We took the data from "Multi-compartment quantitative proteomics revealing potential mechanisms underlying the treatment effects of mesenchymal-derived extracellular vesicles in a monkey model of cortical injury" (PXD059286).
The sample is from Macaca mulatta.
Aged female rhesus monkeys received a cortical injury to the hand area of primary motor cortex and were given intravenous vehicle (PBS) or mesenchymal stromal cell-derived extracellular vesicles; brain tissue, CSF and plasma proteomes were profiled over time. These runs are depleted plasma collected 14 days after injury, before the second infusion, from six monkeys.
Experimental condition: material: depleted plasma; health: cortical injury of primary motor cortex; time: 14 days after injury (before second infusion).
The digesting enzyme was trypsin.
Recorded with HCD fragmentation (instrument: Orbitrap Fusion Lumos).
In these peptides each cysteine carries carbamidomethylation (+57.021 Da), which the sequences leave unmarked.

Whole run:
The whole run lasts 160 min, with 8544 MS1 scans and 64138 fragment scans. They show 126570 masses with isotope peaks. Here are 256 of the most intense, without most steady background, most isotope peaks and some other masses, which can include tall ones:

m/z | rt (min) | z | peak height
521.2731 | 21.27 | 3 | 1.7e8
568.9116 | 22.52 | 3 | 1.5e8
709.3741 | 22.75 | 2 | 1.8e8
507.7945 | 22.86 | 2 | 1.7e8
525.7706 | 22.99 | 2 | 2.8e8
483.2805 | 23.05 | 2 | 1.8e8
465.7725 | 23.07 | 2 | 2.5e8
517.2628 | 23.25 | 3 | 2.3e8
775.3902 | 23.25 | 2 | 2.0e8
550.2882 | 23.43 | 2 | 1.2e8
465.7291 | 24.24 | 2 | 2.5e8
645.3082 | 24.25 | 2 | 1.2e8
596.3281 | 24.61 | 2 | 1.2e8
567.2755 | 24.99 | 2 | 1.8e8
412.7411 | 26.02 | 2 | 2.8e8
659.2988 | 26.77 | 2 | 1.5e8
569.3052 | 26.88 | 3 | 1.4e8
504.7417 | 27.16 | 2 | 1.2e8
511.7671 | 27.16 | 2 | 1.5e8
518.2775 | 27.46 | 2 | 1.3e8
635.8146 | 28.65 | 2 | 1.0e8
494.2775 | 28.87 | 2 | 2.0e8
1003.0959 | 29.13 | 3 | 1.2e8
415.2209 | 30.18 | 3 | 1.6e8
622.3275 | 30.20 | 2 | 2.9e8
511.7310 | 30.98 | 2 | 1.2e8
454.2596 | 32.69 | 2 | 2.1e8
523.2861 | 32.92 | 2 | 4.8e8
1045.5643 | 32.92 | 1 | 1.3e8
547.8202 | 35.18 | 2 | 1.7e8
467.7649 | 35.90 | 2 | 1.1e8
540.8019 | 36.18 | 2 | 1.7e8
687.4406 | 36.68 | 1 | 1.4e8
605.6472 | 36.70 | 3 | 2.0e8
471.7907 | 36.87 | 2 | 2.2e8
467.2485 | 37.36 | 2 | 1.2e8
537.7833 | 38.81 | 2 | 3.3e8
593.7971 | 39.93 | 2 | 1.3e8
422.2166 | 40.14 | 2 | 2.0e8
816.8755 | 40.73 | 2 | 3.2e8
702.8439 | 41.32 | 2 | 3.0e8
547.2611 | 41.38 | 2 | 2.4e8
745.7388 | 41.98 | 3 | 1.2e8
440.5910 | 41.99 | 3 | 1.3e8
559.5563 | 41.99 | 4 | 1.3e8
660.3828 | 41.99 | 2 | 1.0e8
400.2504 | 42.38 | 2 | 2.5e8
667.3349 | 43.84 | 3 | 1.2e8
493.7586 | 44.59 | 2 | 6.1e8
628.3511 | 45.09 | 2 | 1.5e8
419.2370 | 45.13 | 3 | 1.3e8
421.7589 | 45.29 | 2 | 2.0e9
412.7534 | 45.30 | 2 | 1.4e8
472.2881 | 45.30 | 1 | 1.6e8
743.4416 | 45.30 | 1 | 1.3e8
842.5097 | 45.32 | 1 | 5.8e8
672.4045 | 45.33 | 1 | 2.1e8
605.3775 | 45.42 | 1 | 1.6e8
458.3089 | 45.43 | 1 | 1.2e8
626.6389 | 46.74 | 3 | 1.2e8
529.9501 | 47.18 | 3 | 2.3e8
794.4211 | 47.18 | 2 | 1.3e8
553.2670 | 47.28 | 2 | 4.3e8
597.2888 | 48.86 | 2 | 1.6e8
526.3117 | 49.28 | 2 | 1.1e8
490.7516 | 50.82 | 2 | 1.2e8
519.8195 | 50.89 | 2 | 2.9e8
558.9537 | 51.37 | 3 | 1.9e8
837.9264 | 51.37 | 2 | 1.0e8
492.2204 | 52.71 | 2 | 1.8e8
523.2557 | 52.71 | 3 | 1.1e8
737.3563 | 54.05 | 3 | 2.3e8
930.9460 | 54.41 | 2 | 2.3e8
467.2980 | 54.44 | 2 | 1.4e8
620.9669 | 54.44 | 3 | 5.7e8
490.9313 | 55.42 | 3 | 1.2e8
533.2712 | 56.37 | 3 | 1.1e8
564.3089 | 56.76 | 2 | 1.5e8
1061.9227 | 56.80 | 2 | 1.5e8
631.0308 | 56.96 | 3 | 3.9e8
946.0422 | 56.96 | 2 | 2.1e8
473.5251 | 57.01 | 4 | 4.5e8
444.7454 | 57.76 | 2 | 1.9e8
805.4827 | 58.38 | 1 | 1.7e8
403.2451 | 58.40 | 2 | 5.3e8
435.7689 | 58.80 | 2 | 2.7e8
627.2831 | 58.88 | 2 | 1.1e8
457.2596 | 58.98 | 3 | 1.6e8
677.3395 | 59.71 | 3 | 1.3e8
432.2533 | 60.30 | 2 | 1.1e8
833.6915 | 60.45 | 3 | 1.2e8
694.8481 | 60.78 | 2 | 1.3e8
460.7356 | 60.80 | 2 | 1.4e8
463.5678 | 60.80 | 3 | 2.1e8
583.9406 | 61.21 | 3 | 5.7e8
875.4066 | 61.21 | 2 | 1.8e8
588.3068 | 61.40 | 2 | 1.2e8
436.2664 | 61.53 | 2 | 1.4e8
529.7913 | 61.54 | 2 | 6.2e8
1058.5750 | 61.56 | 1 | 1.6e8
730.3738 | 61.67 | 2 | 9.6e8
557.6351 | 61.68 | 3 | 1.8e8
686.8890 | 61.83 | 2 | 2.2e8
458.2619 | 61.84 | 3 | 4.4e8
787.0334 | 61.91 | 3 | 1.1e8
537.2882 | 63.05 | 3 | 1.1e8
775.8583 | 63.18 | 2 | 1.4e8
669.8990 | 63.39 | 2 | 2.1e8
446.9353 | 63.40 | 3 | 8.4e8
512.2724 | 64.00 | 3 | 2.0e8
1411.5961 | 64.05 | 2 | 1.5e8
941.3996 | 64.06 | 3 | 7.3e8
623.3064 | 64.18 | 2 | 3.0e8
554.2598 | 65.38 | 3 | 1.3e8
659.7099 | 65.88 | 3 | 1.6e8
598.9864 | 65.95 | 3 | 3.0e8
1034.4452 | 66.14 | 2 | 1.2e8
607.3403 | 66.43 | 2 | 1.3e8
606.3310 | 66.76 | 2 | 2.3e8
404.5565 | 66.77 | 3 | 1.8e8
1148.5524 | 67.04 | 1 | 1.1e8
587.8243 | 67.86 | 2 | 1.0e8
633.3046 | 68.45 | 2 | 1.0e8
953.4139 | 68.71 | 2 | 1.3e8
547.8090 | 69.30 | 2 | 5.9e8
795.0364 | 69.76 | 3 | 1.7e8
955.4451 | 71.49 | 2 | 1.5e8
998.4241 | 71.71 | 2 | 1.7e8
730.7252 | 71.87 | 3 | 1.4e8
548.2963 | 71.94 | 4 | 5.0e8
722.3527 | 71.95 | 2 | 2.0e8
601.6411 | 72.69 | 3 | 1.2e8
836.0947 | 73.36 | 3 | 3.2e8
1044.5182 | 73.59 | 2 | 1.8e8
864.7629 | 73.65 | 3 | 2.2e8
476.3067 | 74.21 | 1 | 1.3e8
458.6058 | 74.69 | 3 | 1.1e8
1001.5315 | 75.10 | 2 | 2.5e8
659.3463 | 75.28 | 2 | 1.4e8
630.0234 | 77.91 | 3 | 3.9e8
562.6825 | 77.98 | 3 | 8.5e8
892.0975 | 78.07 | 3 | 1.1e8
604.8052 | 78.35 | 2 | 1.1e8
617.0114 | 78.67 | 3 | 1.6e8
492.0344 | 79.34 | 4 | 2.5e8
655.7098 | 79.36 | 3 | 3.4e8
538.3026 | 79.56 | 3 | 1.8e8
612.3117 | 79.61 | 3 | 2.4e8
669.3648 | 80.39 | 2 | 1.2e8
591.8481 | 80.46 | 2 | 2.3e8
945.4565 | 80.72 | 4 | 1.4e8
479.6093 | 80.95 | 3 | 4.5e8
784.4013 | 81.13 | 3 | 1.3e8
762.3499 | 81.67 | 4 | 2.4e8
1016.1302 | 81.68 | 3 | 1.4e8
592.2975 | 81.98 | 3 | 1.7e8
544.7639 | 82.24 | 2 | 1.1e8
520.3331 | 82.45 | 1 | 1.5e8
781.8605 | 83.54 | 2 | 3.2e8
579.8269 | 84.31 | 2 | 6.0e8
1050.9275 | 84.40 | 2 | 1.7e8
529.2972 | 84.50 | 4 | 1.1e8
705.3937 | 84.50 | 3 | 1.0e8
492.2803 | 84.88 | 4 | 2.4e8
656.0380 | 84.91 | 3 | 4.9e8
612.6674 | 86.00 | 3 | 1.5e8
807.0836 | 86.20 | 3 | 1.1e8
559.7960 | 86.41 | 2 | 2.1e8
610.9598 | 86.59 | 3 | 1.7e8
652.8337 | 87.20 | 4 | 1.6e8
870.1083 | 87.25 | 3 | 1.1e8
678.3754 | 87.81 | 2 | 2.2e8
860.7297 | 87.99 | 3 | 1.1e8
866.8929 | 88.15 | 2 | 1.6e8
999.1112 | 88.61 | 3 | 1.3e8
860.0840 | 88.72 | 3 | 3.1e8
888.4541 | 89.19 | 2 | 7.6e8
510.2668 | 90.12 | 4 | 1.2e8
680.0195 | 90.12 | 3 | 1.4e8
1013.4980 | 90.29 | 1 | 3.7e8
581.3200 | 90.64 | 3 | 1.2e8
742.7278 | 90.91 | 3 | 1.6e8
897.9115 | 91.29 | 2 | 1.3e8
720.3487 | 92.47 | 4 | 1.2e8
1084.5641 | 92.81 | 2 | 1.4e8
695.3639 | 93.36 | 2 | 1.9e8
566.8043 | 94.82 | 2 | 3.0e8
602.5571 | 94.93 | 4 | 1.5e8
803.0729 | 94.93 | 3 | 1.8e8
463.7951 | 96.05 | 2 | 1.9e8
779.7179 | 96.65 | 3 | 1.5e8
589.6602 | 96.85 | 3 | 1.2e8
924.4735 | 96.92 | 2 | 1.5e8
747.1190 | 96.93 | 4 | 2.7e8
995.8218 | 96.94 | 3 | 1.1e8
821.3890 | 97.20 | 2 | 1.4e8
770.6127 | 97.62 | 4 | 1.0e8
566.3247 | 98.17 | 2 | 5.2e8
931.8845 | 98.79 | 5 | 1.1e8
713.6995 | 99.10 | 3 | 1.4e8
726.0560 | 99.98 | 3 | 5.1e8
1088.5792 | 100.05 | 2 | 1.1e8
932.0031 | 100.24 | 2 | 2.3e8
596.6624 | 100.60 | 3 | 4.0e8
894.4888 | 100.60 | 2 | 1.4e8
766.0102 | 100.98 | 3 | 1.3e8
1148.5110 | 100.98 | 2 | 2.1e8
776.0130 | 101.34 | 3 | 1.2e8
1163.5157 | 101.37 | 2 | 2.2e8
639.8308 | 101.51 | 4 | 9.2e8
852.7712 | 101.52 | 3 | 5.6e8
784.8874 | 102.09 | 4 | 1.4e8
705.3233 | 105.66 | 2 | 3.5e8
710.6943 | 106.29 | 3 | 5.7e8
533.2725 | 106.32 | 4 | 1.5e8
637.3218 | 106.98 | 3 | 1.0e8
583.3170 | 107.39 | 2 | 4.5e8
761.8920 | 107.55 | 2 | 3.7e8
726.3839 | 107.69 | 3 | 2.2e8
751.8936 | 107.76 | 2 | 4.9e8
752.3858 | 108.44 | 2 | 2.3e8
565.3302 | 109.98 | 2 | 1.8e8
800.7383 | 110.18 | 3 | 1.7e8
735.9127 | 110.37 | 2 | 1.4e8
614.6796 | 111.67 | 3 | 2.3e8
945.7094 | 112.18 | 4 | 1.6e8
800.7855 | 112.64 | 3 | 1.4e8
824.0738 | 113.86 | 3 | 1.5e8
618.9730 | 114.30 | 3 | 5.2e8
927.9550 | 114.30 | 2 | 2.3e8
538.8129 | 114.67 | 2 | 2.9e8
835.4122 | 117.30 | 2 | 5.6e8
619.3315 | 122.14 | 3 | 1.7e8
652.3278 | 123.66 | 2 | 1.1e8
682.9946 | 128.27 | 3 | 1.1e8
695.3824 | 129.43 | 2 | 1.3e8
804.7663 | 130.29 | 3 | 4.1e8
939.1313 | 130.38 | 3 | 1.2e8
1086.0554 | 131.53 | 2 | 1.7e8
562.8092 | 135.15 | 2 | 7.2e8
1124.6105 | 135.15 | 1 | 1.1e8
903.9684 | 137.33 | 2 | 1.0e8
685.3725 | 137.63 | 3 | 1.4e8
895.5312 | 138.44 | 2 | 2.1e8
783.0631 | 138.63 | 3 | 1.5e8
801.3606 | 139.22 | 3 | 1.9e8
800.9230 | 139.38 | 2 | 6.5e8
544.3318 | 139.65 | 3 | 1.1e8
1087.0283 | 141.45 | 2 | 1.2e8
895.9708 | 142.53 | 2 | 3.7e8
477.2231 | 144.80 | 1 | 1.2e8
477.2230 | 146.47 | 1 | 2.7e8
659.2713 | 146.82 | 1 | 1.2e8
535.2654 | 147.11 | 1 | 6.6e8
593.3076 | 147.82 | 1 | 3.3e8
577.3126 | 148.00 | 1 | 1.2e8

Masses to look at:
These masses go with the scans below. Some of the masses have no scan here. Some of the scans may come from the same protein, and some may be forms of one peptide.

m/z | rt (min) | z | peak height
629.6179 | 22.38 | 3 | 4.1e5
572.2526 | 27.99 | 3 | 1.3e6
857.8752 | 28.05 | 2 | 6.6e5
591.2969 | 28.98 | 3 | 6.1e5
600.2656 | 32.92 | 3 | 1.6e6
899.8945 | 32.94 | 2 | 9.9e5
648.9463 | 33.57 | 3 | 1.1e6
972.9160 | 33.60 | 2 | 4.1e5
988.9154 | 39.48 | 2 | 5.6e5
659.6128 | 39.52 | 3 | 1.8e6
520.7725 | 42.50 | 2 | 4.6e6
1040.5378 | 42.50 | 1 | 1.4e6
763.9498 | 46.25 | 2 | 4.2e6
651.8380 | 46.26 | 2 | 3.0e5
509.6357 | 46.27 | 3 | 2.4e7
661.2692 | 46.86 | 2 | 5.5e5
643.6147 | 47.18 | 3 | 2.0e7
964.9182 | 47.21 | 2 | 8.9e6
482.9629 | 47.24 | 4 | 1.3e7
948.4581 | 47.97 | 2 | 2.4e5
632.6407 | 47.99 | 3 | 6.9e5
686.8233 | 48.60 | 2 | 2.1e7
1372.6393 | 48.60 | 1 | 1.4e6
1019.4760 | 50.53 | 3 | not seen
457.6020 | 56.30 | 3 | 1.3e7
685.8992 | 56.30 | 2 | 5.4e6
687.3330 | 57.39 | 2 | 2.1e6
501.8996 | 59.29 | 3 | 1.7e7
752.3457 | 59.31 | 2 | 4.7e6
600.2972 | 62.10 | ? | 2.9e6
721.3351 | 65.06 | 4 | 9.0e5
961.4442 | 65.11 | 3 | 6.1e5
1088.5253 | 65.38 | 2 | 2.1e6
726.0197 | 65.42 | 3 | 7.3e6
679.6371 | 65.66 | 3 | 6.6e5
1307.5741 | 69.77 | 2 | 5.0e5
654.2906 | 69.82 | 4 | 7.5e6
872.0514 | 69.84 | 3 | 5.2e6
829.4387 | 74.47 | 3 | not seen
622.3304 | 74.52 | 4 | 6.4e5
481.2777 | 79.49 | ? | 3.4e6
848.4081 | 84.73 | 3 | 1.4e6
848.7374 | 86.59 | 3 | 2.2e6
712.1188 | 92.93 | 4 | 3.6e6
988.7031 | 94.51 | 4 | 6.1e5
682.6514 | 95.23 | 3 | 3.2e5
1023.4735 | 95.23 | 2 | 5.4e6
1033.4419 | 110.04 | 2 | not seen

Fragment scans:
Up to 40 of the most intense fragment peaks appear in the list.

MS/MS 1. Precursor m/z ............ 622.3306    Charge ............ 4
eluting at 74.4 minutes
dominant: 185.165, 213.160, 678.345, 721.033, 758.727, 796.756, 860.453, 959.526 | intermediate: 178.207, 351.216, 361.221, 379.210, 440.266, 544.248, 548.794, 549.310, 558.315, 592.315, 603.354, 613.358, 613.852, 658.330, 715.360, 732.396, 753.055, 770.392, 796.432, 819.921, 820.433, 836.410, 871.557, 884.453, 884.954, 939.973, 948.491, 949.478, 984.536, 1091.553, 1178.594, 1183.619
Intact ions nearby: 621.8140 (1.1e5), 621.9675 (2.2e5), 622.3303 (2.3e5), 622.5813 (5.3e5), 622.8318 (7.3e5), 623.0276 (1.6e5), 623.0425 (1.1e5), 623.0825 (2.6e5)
Sequence: VILGAHQEVNLESHVQEIEVSR [99%]
Peak labels: a2 = 185.165, b2 = 213.160, b7-H2O++ = 351.216, y3 = 361.221, int(LGAH) = 379.210, y9++ = 548.794, y10++ = 592.315, y5 = 603.354, y17+++ = 678.345, y6-NH3 = 715.360, y19+++ = 721.033, y6 = 732.396, y20+++ = 758.727, y13++ = 770.392, y21+++ = 796.432, y14++ = 819.921, y7 = 860.453, y15++ = 884.453, y15++ M+1 = 884.954, y16-NH3++ = 939.973, y16++ = 948.491, y8 = 959.526, y10 = 1183.619

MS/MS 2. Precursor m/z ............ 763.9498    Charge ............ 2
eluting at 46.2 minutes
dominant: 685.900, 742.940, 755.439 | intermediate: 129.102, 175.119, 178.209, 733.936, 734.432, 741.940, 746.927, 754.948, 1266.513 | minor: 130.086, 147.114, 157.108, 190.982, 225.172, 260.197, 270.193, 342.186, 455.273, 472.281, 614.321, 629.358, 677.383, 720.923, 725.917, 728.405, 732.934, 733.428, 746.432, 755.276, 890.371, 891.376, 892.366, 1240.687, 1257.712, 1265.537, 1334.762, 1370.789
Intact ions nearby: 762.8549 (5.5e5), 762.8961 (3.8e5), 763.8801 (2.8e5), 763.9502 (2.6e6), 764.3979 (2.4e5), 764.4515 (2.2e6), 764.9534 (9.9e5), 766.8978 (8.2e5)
Sequence: RIPLRYPNAGLTR [90%]
Peak labels: y1-H2O = 157.108, y1 = 175.119, b2 = 270.193, y6-NH3 = 614.321, y11++ = 629.358, y12-NH3++ = 677.383, y12++ = 685.900, y7 = 728.405, precursor-H2O++ = 754.948, precursor-NH3++ = 755.439, y11-NH3 = 1240.687, y11 = 1257.712, b12-H2O = 1334.762, y12 = 1370.789

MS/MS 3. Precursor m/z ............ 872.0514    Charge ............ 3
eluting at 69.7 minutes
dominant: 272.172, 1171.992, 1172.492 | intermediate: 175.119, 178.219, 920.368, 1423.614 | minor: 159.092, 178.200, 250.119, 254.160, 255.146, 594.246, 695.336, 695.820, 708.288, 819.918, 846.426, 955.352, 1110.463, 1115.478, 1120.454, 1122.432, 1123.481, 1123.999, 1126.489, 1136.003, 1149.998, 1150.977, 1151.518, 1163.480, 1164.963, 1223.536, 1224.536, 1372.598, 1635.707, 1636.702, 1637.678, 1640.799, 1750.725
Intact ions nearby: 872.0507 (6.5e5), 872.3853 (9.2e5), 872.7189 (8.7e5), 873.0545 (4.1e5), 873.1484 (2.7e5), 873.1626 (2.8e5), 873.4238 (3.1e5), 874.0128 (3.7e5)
Sequence: NYCRNPDAEIRPWCYTMDPR [90%]
Peak labels: imm(W) = 159.092, y1 = 175.119, a2 = 250.119, y2-H2O = 254.160, y2-NH3 = 255.146, y2 = 272.172, b4 = 594.246, b5 = 708.288, b7 = 920.368, b9 = 1120.454, b18-NH3++ = 1163.480, b18++ = 1171.992, b18++ M+1 = 1172.492, b11-NH3 = 1372.598

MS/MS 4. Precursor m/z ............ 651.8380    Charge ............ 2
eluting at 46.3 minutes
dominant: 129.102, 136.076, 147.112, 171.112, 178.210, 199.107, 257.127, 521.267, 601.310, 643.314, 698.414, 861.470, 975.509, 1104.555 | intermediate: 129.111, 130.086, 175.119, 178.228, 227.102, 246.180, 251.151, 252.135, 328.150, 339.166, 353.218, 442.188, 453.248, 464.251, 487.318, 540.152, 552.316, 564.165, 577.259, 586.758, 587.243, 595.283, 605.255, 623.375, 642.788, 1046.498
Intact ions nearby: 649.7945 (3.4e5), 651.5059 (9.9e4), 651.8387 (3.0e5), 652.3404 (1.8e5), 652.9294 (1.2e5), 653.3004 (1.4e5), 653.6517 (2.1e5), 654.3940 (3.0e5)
Sequence: TPENYPNAGLVK [99%]
Peak labels: y1-H2O = 129.102, y1-NH3 = 130.086, imm(Y) = 136.076, y1 = 147.112, a2 = 171.112, b2 = 199.107, int(PE) = 227.102, y2 = 246.180, b3 = 328.150, b4 = 442.188, y5 = 487.318, a5 = 577.259, b5-H2O = 587.243, y11++ = 601.310, b5 = 605.255, precursor-NH3++ = 643.314, y7 = 698.414, y8 = 861.470, y9 = 975.509, y10 = 1104.555

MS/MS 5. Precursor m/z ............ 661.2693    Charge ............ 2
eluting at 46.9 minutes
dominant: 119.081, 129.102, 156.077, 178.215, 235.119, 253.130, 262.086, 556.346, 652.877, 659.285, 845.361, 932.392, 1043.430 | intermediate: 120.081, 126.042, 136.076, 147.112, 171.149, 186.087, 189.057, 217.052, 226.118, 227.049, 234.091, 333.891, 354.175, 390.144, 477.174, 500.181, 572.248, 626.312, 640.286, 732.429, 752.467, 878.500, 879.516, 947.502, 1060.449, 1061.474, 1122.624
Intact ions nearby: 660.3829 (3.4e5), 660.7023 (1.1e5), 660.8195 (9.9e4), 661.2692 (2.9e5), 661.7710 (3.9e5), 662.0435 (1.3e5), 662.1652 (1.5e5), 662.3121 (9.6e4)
Sequence: TCQSWSSMTPH [99%]
Peak labels: y1 = 156.077, a2 = 234.091, y2-H2O = 235.119, y2 = 253.130, b2 = 262.086, y3 = 354.175, b3 = 390.144, b4 = 477.174, y5 = 572.248, y6 = 659.285, y7 = 845.361, y8 = 932.392, y9-NH3 = 1043.430, y9 = 1060.449

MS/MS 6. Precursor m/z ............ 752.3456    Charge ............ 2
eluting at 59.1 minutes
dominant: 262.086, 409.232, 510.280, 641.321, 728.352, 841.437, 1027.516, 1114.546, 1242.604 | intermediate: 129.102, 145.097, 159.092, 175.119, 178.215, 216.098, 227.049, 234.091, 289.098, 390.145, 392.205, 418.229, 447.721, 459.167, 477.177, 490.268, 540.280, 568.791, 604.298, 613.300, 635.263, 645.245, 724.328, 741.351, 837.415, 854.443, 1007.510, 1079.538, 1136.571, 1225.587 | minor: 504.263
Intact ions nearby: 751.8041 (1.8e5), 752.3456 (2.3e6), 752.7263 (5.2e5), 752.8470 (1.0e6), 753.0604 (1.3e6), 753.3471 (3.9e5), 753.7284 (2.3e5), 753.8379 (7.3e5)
Sequence: TCQSWLSMTPHR [99%]
Peak labels: imm(W) = 159.092, y1 = 175.119, int(QS) = 216.098, a2 = 234.091, b2 = 262.086, int(CQ) = 289.098, b3 = 390.145, y3-NH3 = 392.205, y3 = 409.232, b4-H2O = 459.167, b4 = 477.177, y4 = 510.280, y10-NH3++ = 613.300, y5 = 641.321, b5-H2O = 645.245, y6 = 728.352, y7 = 841.437, y8 = 1027.516, y9 = 1114.546, y10-NH3 = 1225.587, y10 = 1242.604
Apparently also in the isolation window: KAEEEHLGILGPQLHADVGDK [z=3] - y4 = 418.229, y6 = 604.298, b6 = 724.328, y7 = 741.351, b7 = 837.415, y8 = 854.443, y11 = 1136.571

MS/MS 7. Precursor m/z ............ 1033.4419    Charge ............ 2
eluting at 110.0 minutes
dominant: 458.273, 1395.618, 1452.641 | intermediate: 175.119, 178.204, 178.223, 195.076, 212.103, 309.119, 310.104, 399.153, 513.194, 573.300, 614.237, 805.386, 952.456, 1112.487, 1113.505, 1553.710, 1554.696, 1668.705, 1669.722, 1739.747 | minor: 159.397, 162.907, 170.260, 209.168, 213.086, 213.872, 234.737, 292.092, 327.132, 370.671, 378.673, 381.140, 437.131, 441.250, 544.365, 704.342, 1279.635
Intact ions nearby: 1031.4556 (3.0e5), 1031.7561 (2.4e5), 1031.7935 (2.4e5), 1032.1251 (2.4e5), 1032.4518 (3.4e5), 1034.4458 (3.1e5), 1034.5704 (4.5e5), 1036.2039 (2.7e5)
Sequence: NPDADTGPWCFTMDPSVR [99%]
Peak labels: y1 = 175.119, b2-NH3 = 195.076, b2 = 212.103, int(PD) = 213.086, b3-H2O = 309.119, b3-NH3 = 310.104, b3 = 327.132, b4-NH3 = 381.140, int(PDAD) = 399.153, y4-NH3 = 441.250, y4 = 458.273, b5 = 513.194, y5 = 573.300, b6 = 614.237, y6 = 704.342, y7 = 805.386, y8 = 952.456, y9 = 1112.487, y11 = 1395.618, y12 = 1452.641, y14 = 1668.705, y14 M+1 = 1669.722, y15 = 1739.747

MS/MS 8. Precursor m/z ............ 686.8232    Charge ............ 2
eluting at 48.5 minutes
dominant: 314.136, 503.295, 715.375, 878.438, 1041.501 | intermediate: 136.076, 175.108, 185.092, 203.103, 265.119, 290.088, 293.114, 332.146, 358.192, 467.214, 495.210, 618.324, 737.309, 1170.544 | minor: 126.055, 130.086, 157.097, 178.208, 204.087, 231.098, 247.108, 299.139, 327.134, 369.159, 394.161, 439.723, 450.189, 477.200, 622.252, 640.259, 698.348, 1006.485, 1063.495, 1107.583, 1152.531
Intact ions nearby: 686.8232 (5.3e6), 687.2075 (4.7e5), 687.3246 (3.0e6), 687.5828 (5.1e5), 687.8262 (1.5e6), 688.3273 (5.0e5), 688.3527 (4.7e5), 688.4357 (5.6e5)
Sequence: TTEYYPDGGLTR [99%]
Peak labels: imm(Y) = 136.076, a2 = 175.108, b2-H2O = 185.092, b2 = 203.103, int(TE) = 231.098, int(EY-CO) = 265.119, int(EY) = 293.114, int(YY-CO) = 299.139, b3-H2O = 314.136, int(YY) = 327.134, b3 = 332.146, y7++ = 358.192, int(TEY) = 394.161, y8++ = 439.723, a4 = 467.214, b4-H2O = 477.200, b4 = 495.210, y5 = 503.295, y6 = 618.324, b5-H2O = 640.259, y7-NH3 = 698.348, y7 = 715.375, b6-H2O = 737.309, y8 = 878.438, y9 = 1041.501, y10-H2O = 1152.531, y10 = 1170.544

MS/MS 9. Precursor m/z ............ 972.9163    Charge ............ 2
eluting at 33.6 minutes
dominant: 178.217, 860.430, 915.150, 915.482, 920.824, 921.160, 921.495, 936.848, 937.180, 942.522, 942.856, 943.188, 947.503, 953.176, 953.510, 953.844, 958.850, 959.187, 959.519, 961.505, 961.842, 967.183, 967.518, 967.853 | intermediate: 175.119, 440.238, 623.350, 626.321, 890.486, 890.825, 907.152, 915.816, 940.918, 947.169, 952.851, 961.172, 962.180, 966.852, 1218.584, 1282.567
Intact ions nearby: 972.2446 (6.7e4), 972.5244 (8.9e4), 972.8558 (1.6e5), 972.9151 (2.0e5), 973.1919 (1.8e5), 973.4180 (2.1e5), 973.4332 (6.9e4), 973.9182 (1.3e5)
Sequence: TCQSWSSM(+15.99)TPHWHQR [90%]
Peak labels: y1 = 175.119, y3 = 440.238, y4 = 626.321, y6 = 860.430, precursor-CH4SO++ = 940.918, y10-CH4SO = 1218.584, y10 = 1282.567

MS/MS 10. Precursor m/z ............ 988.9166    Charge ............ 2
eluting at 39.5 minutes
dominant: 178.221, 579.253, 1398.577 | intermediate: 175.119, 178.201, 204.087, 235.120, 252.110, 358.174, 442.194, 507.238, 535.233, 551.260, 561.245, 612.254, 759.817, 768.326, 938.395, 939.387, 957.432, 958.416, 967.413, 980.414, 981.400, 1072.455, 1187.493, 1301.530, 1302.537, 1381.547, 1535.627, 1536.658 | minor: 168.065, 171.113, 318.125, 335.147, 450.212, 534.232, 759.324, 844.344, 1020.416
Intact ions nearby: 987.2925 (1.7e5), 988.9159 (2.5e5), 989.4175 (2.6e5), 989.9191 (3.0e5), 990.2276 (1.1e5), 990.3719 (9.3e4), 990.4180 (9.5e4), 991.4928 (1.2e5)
Sequence: TPENHPNDDLTMNYCR [99%]
Peak labels: a2 = 171.113, y1 = 175.119, int(HP) = 235.120, int(NH) = 252.110, y2-NH3 = 318.125, y2 = 335.147, b4 = 442.194, a5 = 551.260, b5-H2O = 561.245, b5 = 579.253, y4 = 612.254, y12-H2O++ = 759.324, y12-NH3++ = 759.817, y12++ = 768.326, y6 = 844.344, y15++ = 938.395, y7 = 957.432, precursor-NH3++ = 980.414, b9 = 1020.416, y8 = 1072.455, y9 = 1187.493, y10 = 1301.530, y10 M+1 = 1302.537, y11-NH3 = 1381.547, y11 = 1398.577, y12 = 1535.627

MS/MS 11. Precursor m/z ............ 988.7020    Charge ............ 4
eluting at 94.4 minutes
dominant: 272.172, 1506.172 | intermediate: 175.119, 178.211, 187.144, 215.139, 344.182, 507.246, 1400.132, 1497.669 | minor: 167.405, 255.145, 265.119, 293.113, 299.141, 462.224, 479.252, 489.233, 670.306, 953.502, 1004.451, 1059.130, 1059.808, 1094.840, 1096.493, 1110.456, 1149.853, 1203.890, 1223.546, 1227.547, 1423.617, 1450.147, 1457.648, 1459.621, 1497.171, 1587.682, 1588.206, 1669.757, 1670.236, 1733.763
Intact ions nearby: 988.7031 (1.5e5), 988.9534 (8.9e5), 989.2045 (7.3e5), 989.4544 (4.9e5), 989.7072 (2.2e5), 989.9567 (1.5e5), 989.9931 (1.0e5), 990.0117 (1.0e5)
Sequence: TIEYYPN(+0.98)GGLTKNYCRNPDAEIRPWCYTMDPR [45%]; else TIEYYPNGGLTKN(+0.98)YCRNPDAEIRPWCYTMDPR [10%]; else TIEYYPNGGLTKNYCRN(+0.98)PDAEIRPWCYTMDPR [5%]; else anything else [40%]
Peak labels (first sequence): y1 = 175.119, a2 = 187.144, b2 = 215.139, y2-NH3 = 255.145, int(YT) = 265.119, y2 = 272.172, int(EY) = 293.113, b3 = 344.182, a4 = 479.252, b4-H2O = 489.233, b4 = 507.246, b5 = 670.306, y27+++ = 1094.840, y8-H2O = 1110.456, b30+++ = 1227.547

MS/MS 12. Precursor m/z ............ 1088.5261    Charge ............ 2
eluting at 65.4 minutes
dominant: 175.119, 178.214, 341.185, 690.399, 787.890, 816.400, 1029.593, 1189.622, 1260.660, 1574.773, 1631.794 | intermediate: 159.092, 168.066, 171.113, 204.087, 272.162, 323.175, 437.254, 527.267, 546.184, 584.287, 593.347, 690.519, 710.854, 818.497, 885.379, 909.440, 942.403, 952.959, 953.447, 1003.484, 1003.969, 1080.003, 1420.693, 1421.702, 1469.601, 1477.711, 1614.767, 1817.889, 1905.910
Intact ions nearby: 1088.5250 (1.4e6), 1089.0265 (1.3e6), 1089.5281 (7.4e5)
Sequence: GITSWGPGCACPNKPGVYVR [99%]
Peak labels: imm(W) = 159.092, b2 = 171.113, y1 = 175.119, b3 = 272.162, b4-H2O = 341.185, y3 = 437.254, b5-H2O = 527.267, int(PGCAC) = 546.184, b6-H2O = 584.287, y5 = 593.347, y6 = 690.399, y12++ = 710.854, y14++ = 787.890, y15++ = 816.400, y7 = 818.497, y16++ = 909.440, y17++ = 952.959, y18++ = 1003.484, y9 = 1029.593, y10 = 1189.622, y11 = 1260.660, y12 = 1420.693, y12 M+1 = 1421.702, y13 = 1477.711, y14 = 1574.773, y15-NH3 = 1614.767, y15 = 1631.794, y16 = 1817.889

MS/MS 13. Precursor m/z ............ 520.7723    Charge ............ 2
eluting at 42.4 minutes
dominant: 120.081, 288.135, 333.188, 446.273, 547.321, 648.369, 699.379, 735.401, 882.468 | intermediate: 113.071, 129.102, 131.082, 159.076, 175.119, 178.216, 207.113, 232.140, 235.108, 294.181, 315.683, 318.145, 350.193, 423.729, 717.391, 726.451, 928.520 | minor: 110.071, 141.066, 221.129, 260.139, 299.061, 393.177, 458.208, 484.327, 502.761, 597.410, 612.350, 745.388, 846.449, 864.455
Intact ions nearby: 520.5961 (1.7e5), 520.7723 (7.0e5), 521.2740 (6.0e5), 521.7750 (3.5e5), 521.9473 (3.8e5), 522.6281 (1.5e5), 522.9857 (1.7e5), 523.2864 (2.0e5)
Sequence: GTFSTTITGR [99%]
Peak labels: imm(F) = 120.081, a2 = 131.082, b2-H2O = 141.066, b2 = 159.076, y1 = 175.119, int(FS-CO) = 207.113, y2 = 232.140, int(FS) = 235.108, b3-H2O = 288.135, y6-H2O++ = 315.683, y3 = 333.188, b4 = 393.177, y4 = 446.273, y5 = 547.321, y6 = 648.369, y7-H2O = 717.391, y7 = 735.401, y8-H2O = 864.455, y8 = 882.468

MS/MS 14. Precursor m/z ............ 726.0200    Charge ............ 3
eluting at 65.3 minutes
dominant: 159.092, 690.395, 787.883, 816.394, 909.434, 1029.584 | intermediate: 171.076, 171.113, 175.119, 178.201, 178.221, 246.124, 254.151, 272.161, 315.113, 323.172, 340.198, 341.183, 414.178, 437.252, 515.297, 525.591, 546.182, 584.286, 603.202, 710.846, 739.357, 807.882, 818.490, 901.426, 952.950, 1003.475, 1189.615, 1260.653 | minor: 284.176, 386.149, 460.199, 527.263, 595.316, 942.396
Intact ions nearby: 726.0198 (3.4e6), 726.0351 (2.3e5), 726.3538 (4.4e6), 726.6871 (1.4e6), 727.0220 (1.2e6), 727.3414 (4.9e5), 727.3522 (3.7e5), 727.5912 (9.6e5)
The same neutral mass as scan 12, in a different charge state and at about the same time. Recurring here: that scan's y10, y11, y12++, y14++, y15++, y16++, y17++ and y18++.
Sequence: GITSWGPGCACPNKPGVYVR [99%]
Peak labels: imm(W) = 159.092, b2 = 171.113, y1 = 175.119, b3-H2O = 254.151, b3 = 272.161, int(PGC) = 315.113, int(PNK) = 340.198, b4-H2O = 341.183, int(PGCA) = 386.149, y3 = 437.252, y9++ = 515.297, b5-H2O = 527.263, int(PGCAC) = 546.182, b6-H2O = 584.286, y10++ = 595.316, y6 = 690.395, y12++ = 710.846, y13++ = 739.357, y14++ = 787.883, y15-NH3++ = 807.882, y15++ = 816.394, y7 = 818.490, y16++ = 909.434, y17++ = 952.950, y18++ = 1003.475, y9 = 1029.584, y10 = 1189.615, y11 = 1260.653

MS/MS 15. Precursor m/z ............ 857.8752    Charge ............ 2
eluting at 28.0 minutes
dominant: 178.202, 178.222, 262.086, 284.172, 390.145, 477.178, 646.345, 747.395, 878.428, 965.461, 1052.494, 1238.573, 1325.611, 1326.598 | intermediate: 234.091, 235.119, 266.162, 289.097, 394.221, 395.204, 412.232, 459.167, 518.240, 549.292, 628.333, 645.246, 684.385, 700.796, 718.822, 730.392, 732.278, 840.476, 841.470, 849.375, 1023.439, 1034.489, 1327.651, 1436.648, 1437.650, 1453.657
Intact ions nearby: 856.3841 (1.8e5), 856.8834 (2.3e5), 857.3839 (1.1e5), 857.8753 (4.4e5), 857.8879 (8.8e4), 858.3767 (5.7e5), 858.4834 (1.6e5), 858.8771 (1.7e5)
Compared with scan 5, the neutral mass is about 393.21 Da heavier. Recurring here: scan 5's b2, b3 and b4. Moved by the same mass: that scan's y1 to 549.292 (y4 here), y2 to 646.345 (y5 here), y3 to 747.395 (y6 here), y5 to 965.461 (y8 here), y6 to 1052.494 (y9 here).
Sequence: TCQSWSSMTPHQHK [99%]
Peak labels: a2 = 234.091, int(PH) = 235.119, b2 = 262.086, y2-H2O = 266.162, y2 = 284.172, int(CQ) = 289.097, b3 = 390.145, y3-H2O = 394.221, y3-NH3 = 395.204, y3 = 412.232, b4-H2O = 459.167, b4 = 477.178, y9-NH3++ = 518.240, y4 = 549.292, b5-H2O = 645.246, y5 = 646.345, y12-NH3++ = 718.822, b6-H2O = 732.278, y6 = 747.395, precursor-NH3++ = 849.375, y7 = 878.428, y8 = 965.461, y9-H2O = 1034.489, y9 = 1052.494, y10 = 1238.573, y11 = 1325.611, y12-NH3 = 1436.648, y12-NH3 M+1 = 1437.650, y12 = 1453.657

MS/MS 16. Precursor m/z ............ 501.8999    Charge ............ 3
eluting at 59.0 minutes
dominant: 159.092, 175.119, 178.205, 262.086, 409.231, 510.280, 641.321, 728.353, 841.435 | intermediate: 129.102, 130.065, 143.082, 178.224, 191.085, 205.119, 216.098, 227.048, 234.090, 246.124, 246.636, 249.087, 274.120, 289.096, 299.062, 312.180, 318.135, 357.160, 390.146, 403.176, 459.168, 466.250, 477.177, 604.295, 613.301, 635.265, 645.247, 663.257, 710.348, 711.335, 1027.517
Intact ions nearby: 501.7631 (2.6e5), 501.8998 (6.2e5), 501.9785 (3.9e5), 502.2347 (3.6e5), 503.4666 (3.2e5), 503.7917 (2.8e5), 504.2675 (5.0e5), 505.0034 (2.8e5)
The same neutral mass as scan 6, in a different charge state and at about the same time. Shared peaks include scan 6's b4, y1, y3, y4, y5, y6, y7 and y8.
Sequence: TCQSWLSMTPHR [99%]
Peak labels: imm(W) = 159.092, y1 = 175.119, y3++ = 205.119, int(QS) = 216.098, a2 = 234.090, int(SW-CO) = 246.124, y4-H2O++ = 246.636, b2 = 262.086, int(SW) = 274.120, int(CQ) = 289.096, y2 = 312.180, b3 = 390.146, y3 = 409.231, b4-H2O = 459.168, b4 = 477.177, y4 = 510.280, a5 = 635.265, y5 = 641.321, b5-H2O = 645.247, b5 = 663.257, y6-H2O = 710.348, y6 = 728.353, y7 = 841.435, y8 = 1027.517

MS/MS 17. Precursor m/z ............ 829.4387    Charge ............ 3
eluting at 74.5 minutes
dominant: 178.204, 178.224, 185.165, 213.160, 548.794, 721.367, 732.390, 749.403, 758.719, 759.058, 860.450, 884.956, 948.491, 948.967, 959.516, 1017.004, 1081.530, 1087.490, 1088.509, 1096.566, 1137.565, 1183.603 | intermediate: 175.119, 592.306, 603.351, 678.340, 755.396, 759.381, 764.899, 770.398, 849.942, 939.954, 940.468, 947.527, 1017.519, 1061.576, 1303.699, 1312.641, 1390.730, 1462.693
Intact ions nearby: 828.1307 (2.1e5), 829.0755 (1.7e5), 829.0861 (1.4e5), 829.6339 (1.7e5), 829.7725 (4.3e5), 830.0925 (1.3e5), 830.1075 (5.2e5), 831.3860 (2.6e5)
The same neutral mass as scan 1, at another charge and at about the same time. Shared peaks include scan 1's y7, y8, y9++, y10, y10++, y13++, y16++ and y20+++.
Sequence: VILGAHQEVNLESHVQEIEVSR [99%]
Peak labels: y1 = 175.119, a2 = 185.165, b2 = 213.160, y9++ = 548.794, y10++ = 592.306, y5 = 603.351, y6 = 732.390, b14-H2O++ = 755.396, y20+++ = 758.719, y20+++ M+1 = 759.058, y13++ = 770.398, y7 = 860.450, y16-NH3++ = 939.954, b9 = 947.527, y16++ = 948.491, y8 = 959.516, y17++ = 1017.004, b10 = 1061.576, y9 = 1096.566, y20++ = 1137.565, y10 = 1183.603, b12 = 1303.699, y11 = 1312.641, b13 = 1390.730

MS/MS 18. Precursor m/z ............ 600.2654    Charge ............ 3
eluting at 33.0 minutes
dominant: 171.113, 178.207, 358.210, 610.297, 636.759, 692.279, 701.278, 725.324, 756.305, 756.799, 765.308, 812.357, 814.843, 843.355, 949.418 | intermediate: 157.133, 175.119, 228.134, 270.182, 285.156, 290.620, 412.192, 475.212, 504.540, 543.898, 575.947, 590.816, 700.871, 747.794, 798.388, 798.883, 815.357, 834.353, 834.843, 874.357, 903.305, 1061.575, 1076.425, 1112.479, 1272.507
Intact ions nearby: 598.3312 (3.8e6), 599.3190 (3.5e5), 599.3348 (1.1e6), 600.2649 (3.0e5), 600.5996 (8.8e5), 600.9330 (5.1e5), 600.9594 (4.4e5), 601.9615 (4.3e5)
Sequence: LGVQECYHSN(+0.98)GQSYR [99%]
Peak labels: b2 = 171.113, y1 = 175.119, int(VQ) = 228.134, b3 = 270.182, int(GVQ) = 285.156, y8++ = 475.212, y5 = 610.297, y10++ = 636.759, y11-H2O++ = 692.279, y11++ = 701.278, y6 = 725.324, y12-H2O++ = 756.305, y12-NH3++ = 756.799, y12++ = 765.308, y7 = 812.357, y13++ = 814.843, y14-H2O++ = 834.353, y14-NH3++ = 834.843, y14++ = 843.355, y8 = 949.418, y9 = 1112.479, y10 = 1272.507

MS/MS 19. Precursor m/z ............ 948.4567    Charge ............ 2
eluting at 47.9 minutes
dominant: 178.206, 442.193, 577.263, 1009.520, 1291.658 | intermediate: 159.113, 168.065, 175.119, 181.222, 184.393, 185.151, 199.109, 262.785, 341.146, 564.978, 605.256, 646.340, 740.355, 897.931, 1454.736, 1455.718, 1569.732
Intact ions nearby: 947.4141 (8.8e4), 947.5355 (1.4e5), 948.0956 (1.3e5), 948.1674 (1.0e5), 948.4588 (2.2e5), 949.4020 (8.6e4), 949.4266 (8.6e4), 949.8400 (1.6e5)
Compared with scan 4, the neutral mass is about 593.24 Da heavier. The peaks in common include that scan's b2, b4 and b5. Moved by the same mass, divided by the ion's charge: that scan's y1 to 740.355 (y5 here), y7 to 1291.658 (y11 here), y8 to 1454.736 (y12 here), y11++ to 897.931 (y15++ here).
Sequence: TPENYPNAGLVKNYCR [90%]
Peak labels: y1 = 175.119, b2 = 199.109, int(PEN) = 341.146, b4 = 442.193, a5 = 577.263, b5 = 605.256, y11++ = 646.340, y5 = 740.355, y15++ = 897.931, y8 = 1009.520, y11 = 1291.658, y12 = 1454.736

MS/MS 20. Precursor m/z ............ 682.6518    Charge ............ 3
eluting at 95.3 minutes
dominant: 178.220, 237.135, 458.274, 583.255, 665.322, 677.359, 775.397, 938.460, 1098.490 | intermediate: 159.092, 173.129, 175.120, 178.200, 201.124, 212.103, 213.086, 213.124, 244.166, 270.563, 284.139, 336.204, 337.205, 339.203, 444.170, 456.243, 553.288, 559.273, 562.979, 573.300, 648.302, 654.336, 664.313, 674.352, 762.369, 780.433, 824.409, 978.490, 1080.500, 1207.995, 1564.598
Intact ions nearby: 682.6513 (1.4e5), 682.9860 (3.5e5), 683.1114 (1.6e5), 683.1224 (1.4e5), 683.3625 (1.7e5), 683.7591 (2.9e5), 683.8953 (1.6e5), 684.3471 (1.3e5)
Sequence: NPDPVAAPWCYTTDPSVR [99%]
Peak labels: imm(W) = 159.092, y1 = 175.120, b2 = 212.103, int(PD) = 213.086, int(PW) = 284.139, int(PVAA) = 339.203, int(PWC) = 444.170, y4 = 458.274, y5 = 573.300, b7-NH3 = 648.302, b7 = 665.322, y6 = 674.352, y7 = 775.397, y8 = 938.460, y9 = 1098.490

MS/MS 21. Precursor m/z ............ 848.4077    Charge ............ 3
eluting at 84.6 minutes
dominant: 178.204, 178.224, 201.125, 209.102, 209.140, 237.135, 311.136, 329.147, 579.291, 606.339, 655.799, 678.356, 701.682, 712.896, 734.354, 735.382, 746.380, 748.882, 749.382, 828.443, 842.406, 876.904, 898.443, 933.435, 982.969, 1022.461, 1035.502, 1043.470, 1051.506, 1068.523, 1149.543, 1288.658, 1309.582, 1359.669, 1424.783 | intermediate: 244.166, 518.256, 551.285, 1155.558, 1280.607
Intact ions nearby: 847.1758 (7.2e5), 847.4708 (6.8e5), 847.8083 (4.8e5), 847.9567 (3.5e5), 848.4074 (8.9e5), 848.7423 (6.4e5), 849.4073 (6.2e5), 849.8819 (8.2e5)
Sequence: EAQLHVIENTVCNHYEFLNGR [99%]
Peak labels: int(TV) = 201.125, int(HV-CO) = 209.140, int(HV) = 237.135, b3-H2O = 311.136, b3 = 329.147, y8++ = 518.256, b5 = 579.291, y5 = 606.339, b6 = 678.356, y6 = 735.382, precursor-H2O+++ = 842.406, y14++ = 876.904, y7 = 898.443, y15++ = 933.435, y16++ = 982.969, y8 = 1035.502, y17++ = 1051.506, y9 = 1149.543, y10 = 1309.582

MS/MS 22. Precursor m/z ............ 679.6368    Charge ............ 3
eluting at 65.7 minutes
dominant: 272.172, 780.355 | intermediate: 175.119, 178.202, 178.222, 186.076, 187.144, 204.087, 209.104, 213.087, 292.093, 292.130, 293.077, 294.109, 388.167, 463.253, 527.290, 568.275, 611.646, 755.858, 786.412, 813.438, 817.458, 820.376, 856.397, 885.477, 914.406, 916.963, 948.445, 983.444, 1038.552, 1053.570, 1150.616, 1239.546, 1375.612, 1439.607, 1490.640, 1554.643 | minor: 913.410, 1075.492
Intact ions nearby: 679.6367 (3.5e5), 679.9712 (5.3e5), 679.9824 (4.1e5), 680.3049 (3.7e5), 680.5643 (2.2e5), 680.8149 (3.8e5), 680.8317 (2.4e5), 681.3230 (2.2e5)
Sequence: NPDAEIRPWCYTM(+15.99)DPR [90%]
Peak labels: y1 = 175.119, y2 = 272.172, y11++ = 755.858, y12++ = 820.376, y14++ = 913.410, b10 = 1239.546

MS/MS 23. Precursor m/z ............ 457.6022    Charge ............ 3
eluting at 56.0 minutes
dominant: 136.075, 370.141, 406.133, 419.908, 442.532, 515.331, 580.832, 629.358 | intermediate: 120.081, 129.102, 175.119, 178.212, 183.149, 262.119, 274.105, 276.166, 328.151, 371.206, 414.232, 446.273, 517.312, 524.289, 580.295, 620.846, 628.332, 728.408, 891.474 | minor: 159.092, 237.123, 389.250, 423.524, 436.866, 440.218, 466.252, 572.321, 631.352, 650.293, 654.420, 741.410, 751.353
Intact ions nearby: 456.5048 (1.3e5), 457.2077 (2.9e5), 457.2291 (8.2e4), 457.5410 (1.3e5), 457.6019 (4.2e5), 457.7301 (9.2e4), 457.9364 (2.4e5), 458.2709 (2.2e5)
Relative to scan 2, the neutral mass is about 156.10 Da lighter. Recurring here: that scan's y1, y7 and y11++.
Sequence: IPLRYPNAGLTR [99%]
Peak labels: imm(Y) = 136.075, y1 = 175.119, a2 = 183.149, y2 = 276.166, y3 = 389.250, y11+++ = 419.908, y4 = 446.273, y5 = 517.312, y9++ = 524.289, y10-NH3++ = 572.321, y10++ = 580.832, y11-NH3++ = 620.846, y11++ = 629.358, y6 = 631.352, y7 = 728.408, int(PLRYPN) = 741.410, y8 = 891.474

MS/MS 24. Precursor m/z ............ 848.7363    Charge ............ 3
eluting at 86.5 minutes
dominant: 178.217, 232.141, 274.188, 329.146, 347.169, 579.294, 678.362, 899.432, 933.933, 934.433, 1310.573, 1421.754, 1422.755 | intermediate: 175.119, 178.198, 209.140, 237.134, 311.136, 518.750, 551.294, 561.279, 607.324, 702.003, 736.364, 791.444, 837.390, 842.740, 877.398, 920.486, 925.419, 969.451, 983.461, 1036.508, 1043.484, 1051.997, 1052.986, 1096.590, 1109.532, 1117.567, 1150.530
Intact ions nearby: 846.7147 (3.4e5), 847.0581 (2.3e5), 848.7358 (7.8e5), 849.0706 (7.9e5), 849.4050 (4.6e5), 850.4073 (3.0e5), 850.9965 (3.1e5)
Compared with scan 21, this peptide measures about 0.99 Da heavier. The peaks in common include that scan's b3, b5 and b6. Moved by the same mass, divided by the ion's charge: scan 21's y5 to 607.324, y6 to 736.364, y7 to 899.432, y8 to 1036.508, y8++ to 518.750.
Sequence: EAQLHVIENTVCNHYEFLN(+0.98)GR [99%]
Peak labels: y1 = 175.119, int(HV-CO) = 209.140, y2 = 232.141, int(HV) = 237.134, b3-H2O = 311.136, b3 = 329.146, y3 = 347.169, y8++ = 518.750, a5 = 551.294, b5-H2O = 561.279, b5 = 579.294, y5 = 607.324, b6 = 678.362, y6 = 736.364, b7 = 791.444, precursor-H2O+++ = 842.740, y14++ = 877.398, y7 = 899.432, b8 = 920.486, y15-NH3++ = 925.419, y15++ = 933.933, y15++ M+1 = 934.433, b16++ = 969.451, y16++ = 983.461, y8 = 1036.508, y17-NH3++ = 1043.484, y17++ = 1051.997, b10-H2O = 1117.567, y9 = 1150.530, y10 = 1310.573

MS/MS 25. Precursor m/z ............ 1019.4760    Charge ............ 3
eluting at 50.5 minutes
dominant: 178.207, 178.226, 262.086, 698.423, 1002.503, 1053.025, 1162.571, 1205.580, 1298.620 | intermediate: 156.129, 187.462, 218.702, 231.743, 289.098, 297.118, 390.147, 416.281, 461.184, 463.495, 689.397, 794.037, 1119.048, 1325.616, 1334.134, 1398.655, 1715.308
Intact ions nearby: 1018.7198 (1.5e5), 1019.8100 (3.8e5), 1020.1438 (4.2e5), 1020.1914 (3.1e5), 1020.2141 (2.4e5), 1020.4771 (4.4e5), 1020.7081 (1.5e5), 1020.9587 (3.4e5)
Sequence: TCQAWSSMTPHSHSRTPENYPNAGLVK [90%]
Peak labels: b2 = 262.086, int(CQ) = 289.098, b3 = 390.147, y4 = 416.281, b4 = 461.184, y7 = 698.423, y18++ = 1002.503, y19++ = 1053.025, y22++ = 1205.580, y23++ = 1298.620, y24-NH3++ = 1325.616, y24++ = 1334.134

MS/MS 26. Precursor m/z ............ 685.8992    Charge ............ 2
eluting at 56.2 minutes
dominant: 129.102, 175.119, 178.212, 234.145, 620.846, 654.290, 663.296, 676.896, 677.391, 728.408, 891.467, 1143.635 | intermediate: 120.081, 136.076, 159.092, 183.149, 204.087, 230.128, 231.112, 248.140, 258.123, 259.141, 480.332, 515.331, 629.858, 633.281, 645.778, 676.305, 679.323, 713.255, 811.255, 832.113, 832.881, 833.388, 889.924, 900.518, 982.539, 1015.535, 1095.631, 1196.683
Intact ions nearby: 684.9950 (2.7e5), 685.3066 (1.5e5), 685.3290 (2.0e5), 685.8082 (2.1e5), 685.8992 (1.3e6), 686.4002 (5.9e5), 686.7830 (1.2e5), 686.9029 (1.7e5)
Same neutral mass as scan 23, at another charge and at about the same time. The peaks in common include that scan's y1, y7 and y8.
Sequence: IPLRYPNAGLTR [90%]
Peak labels: imm(Y) = 136.076, y1 = 175.119, a2 = 183.149, y2-NH3 = 259.141, b4 = 480.332, y11-NH3++ = 620.846, precursor-H2O++ = 676.896, precursor-NH3++ = 677.391, y7 = 728.408, y8 = 891.467, b9 = 982.539, b10 = 1095.631, y10-NH3 = 1143.635, b11 = 1196.683

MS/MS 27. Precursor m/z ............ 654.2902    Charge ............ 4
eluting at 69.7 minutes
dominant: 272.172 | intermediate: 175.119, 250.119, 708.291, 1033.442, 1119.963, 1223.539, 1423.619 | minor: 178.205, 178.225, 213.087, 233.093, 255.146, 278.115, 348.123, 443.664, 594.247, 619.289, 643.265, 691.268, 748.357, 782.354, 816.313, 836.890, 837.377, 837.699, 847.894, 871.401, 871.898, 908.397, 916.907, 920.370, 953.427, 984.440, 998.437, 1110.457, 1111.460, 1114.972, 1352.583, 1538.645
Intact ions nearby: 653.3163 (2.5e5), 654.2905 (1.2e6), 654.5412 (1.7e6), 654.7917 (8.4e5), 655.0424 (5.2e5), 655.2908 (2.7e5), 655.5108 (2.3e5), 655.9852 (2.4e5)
The same neutral mass as scan 3, in a different charge state and at about the same time. The peaks in common include scan 3's b4, b5, b7, y1 and y2.
Sequence: NYCRNPDAEIRPWCYTMDPR [90%]
Peak labels: y1 = 175.119, int(PD) = 213.087, a2 = 250.119, y2-NH3 = 255.146, y2 = 272.172, b2 = 278.115, int(TMD) = 348.123, b4 = 594.247, y5 = 619.289, b5-NH3 = 691.268, b5 = 708.291, y6 = 782.354, b13++ = 836.890, y13++ = 847.894, b14-NH3++ = 908.397, b14++ = 916.907, b7 = 920.370, b15++ = 998.437, y8-H2O = 1110.457, y8-H2O M+1 = 1111.460

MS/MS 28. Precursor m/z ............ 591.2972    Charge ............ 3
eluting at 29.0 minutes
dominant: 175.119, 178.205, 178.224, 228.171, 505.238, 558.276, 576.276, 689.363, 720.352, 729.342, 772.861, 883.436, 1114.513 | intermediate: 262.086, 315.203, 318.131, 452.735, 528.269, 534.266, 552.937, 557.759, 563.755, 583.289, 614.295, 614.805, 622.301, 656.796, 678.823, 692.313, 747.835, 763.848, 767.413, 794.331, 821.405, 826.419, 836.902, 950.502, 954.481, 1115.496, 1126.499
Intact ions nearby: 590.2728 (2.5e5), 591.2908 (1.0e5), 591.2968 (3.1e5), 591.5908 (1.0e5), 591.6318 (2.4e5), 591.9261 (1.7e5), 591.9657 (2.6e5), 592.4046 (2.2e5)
Sequence: VKSTELCAGHLAGGTDR [99%]
Peak labels: y1 = 175.119, b2 = 228.171, b3 = 315.203, int(STE) = 318.131, y5 = 505.238, b5-NH3 = 528.269, y11++ = 557.759, y16+++ = 558.276, y6 = 576.276, y12++ = 614.295, y13++ = 678.823, y7 = 689.363, y14-H2O++ = 720.352, y14++ = 729.342, y15-H2O++ = 763.848, y15++ = 772.861, y8 = 826.419, y16++ = 836.902, y9 = 883.436, y10 = 954.481, y11 = 1114.513

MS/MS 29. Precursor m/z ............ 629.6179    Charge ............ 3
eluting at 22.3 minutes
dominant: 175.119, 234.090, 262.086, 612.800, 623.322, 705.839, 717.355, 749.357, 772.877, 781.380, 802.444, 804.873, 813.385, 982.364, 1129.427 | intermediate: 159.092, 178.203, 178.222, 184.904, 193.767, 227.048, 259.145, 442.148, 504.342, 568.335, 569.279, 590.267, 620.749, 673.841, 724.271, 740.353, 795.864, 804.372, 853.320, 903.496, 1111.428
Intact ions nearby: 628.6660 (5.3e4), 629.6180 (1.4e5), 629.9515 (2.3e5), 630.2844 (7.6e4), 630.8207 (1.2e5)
Sequence: TCQSWSSM(+15.99)TPHQHKR [99%]
Peak labels: imm(W) = 159.092, y1 = 175.119, a2 = 234.090, b2 = 262.086, y4 = 568.335, y9++ = 569.279, y10++ = 612.800, y11-CH4SO++ = 673.841, y11++ = 705.839, y12-CH4SO++ = 717.355, y12-H2O++ = 740.353, y12++ = 749.357, y6 = 802.444, y13-H2O++ = 804.372, y13-NH3++ = 804.873, y13++ = 813.385, y7 = 903.496

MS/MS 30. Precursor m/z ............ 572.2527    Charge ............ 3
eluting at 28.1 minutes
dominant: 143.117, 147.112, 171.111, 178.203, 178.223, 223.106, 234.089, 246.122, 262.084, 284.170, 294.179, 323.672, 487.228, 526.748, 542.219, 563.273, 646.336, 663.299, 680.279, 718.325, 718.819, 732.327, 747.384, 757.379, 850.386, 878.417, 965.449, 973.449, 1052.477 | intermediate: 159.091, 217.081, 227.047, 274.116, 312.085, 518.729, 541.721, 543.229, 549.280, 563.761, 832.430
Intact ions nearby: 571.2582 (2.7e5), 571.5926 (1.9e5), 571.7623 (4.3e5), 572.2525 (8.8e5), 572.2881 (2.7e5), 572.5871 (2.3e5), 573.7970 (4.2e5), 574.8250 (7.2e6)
Same neutral mass as scan 15, at another charge and at about the same time. The peaks in common include scan 15's b2, y2, y4, y5, y6, y7, y8 and y9.
Sequence: TCQSWSSMTPHQHK [99%]
Peak labels: y1 = 147.112, imm(W) = 159.091, a2 = 234.089, int(SW-CO) = 246.122, b2 = 262.084, int(SW) = 274.116, y2 = 284.170, y5++ = 323.672, y9++ = 526.748, y4 = 549.280, y5 = 646.336, y11++ = 663.299, y12-H2O++ = 718.325, y12-NH3++ = 718.819, y6 = 747.384, y7 = 878.417, y8 = 965.449, y9 = 1052.477

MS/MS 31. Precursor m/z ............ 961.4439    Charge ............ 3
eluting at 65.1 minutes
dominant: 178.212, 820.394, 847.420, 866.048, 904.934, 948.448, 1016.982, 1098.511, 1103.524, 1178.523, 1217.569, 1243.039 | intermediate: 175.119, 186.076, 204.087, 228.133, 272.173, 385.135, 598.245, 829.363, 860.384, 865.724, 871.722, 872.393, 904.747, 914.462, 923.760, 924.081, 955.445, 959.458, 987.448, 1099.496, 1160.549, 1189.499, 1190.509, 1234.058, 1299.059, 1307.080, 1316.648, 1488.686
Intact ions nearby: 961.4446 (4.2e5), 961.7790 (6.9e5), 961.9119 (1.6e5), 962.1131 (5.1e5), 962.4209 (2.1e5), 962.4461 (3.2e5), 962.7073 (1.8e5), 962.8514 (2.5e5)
Relative to scan 18, the neutral mass is about 1083.54 Da heavier. The peaks in common include scan 18's y1. Moved by the same mass, divided by the ion's charge: that scan's y8++ to 1016.982 (y18++ here), y10++ to 1178.523 (y20++ here), y11++ to 1243.039 (y21++ here), y12++ to 1307.080 (y22++ here).
Sequence: LGVQECYHSN(+0.98)GQSYRGTYFTTVTGR [90%]
Peak labels: y1 = 175.119, int(VQ) = 228.133, y15++ = 847.420, y22+++ = 871.722, y23+++ = 904.747, y16++ = 904.934, y17++ = 948.448, precursor-H2O+++ = 955.445, b8 = 987.448, y18++ = 1016.982, y19++ = 1098.511, y20++ = 1178.523, b10 = 1189.499, b10 M+1 = 1190.509, y21-H2O++ = 1234.058, y21++ = 1243.039, y22++ = 1307.080

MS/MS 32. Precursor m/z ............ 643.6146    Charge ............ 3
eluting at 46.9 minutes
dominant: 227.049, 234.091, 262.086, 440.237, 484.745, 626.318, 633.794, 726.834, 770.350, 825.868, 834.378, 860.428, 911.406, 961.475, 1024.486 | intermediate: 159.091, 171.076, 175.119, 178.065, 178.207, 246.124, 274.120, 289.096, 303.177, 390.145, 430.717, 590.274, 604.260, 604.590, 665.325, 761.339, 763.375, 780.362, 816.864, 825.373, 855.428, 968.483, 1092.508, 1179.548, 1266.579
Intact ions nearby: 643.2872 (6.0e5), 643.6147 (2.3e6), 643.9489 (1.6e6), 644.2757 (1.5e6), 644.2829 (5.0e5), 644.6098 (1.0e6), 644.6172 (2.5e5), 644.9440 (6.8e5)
Relative to scan 9, the neutral mass is about 16.00 Da lighter. The peaks in common include scan 9's y1, y3, y4 and y6. Moved by the same mass: that scan's y10 to 1266.579.
Sequence: TCQSWSSMTPHWHQR [99%]
Peak labels: imm(W) = 159.091, y1 = 175.119, a2 = 234.091, int(SW-CO) = 246.124, b2 = 262.086, int(SW) = 274.120, int(CQ) = 289.096, y2 = 303.177, b3 = 390.145, y6++ = 430.717, y3 = 440.237, y9++ = 590.274, y4 = 626.318, y10++ = 633.794, y11++ = 726.834, y12-H2O++ = 761.339, y5 = 763.375, y12++ = 770.350, y13-H2O++ = 825.373, y13-NH3++ = 825.868, y13++ = 834.378, y6 = 860.428, y7 = 961.475, y8 = 1092.508, y9 = 1179.548, y10 = 1266.579

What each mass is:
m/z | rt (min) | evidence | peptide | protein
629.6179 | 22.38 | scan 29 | TCQSWSSM(+15.99)TPHQHKR | LPA
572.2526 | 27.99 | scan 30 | TCQSWSSMTPHQHK | LPA
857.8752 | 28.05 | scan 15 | TCQSWSSMTPHQHK | LPA
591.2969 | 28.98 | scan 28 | VKSTELCAGHLAGGTDR | LPA
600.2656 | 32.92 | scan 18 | LGVQECYHSN(+0.98)GQSYR | LPA
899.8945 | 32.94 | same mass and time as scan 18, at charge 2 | LGVQECYHSN(+0.98)GQSYR | LPA
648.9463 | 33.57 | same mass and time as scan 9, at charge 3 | TCQSWSSM(+15.99)TPHWHQR | LPA
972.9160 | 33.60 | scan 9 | TCQSWSSM(+15.99)TPHWHQR | LPA
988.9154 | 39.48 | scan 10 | TPENHPNDDLTMNYCR | LPA
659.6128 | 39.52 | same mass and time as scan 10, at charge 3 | TPENHPNDDLTMNYCR | LPA
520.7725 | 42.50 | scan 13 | GTFSTTITGR | LPA
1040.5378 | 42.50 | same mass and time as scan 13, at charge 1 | GTFSTTITGR | LPA
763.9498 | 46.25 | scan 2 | RIPLRYPNAGLTR | LPA
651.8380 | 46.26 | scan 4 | TPENYPNAGLVK | LPA
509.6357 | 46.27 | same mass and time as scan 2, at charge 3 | RIPLRYPNAGLTR | LPA
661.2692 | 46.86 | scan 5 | TCQSWSSMTPH | LPA
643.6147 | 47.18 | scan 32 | TCQSWSSMTPHWHQR | LPA
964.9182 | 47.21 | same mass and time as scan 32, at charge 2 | TCQSWSSMTPHWHQR | LPA
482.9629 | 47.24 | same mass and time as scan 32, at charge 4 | TCQSWSSMTPHWHQR | LPA
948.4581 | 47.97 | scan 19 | TPENYPNAGLVKNYCR | LPA
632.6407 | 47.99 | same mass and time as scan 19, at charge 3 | TPENYPNAGLVKNYCR | LPA
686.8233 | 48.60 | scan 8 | TTEYYPDGGLTR | LPA
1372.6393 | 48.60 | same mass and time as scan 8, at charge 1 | TTEYYPDGGLTR | LPA
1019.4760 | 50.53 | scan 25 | TCQAWSSMTPHSHSRTPENYPNAGLVK | LPA
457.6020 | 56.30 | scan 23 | IPLRYPNAGLTR | LPA
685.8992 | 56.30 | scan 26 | IPLRYPNAGLTR | LPA
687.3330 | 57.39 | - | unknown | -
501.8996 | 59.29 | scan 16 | TCQSWLSMTPHR | LPA
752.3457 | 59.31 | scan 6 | TCQSWLSMTPHR | LPA
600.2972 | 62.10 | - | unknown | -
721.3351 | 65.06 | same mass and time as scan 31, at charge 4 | LGVQECYHSN(+0.98)GQSYRGTYFTTVTGR | LPA
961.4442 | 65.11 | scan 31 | LGVQECYHSN(+0.98)GQSYRGTYFTTVTGR | LPA
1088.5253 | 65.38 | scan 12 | GITSWGPGCACPNKPGVYVR | LPA
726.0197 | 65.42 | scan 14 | GITSWGPGCACPNKPGVYVR | LPA
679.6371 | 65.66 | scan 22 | NPDAEIRPWCYTM(+15.99)DPR | LPA
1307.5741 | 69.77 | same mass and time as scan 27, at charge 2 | NYCRNPDAEIRPWCYTMDPR | LPA
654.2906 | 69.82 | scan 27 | NYCRNPDAEIRPWCYTMDPR | LPA
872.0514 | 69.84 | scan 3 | NYCRNPDAEIRPWCYTMDPR | LPA
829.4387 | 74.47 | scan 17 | VILGAHQEVNLESHVQEIEVSR | LPA
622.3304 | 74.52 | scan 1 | VILGAHQEVNLESHVQEIEVSR | LPA
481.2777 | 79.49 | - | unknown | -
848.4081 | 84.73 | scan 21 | EAQLHVIENTVCNHYEFLNGR | LPA
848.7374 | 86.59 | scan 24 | EAQLHVIENTVCNHYEFLN(+0.98)GR | LPA
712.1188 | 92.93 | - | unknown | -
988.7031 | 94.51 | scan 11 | TIEYYPN(+0.98)GGLTKNYCRNPDAEIRPWCYTMDPR (only a guess) | LPA, if the peptide is right
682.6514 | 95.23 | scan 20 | NPDPVAAPWCYTTDPSVR | LPA
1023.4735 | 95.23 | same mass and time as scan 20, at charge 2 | NPDPVAAPWCYTTDPSVR | LPA
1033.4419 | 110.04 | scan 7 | NPDADTGPWCFTMDPSVR | LPA

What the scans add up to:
- Scans 1, 2, 3, 4, 5, 6, 7, 8, 9, 10, 12, 13, 14, 15, 16, 17, 18, 19, 20, 21, 22, 23, 24, 25, 26, 27, 28, 29, 30, 31 and 32: 23 peptides of Apolipoprotein(a) (LPA, P14417). These scans cover residues 387-460, 640-666, 773-792, 850-871, 874-886, 1088-1136, 1245-1266, 1328-1365 and 1386-1405 of its 1420 residues. Scan 11 may belong here too.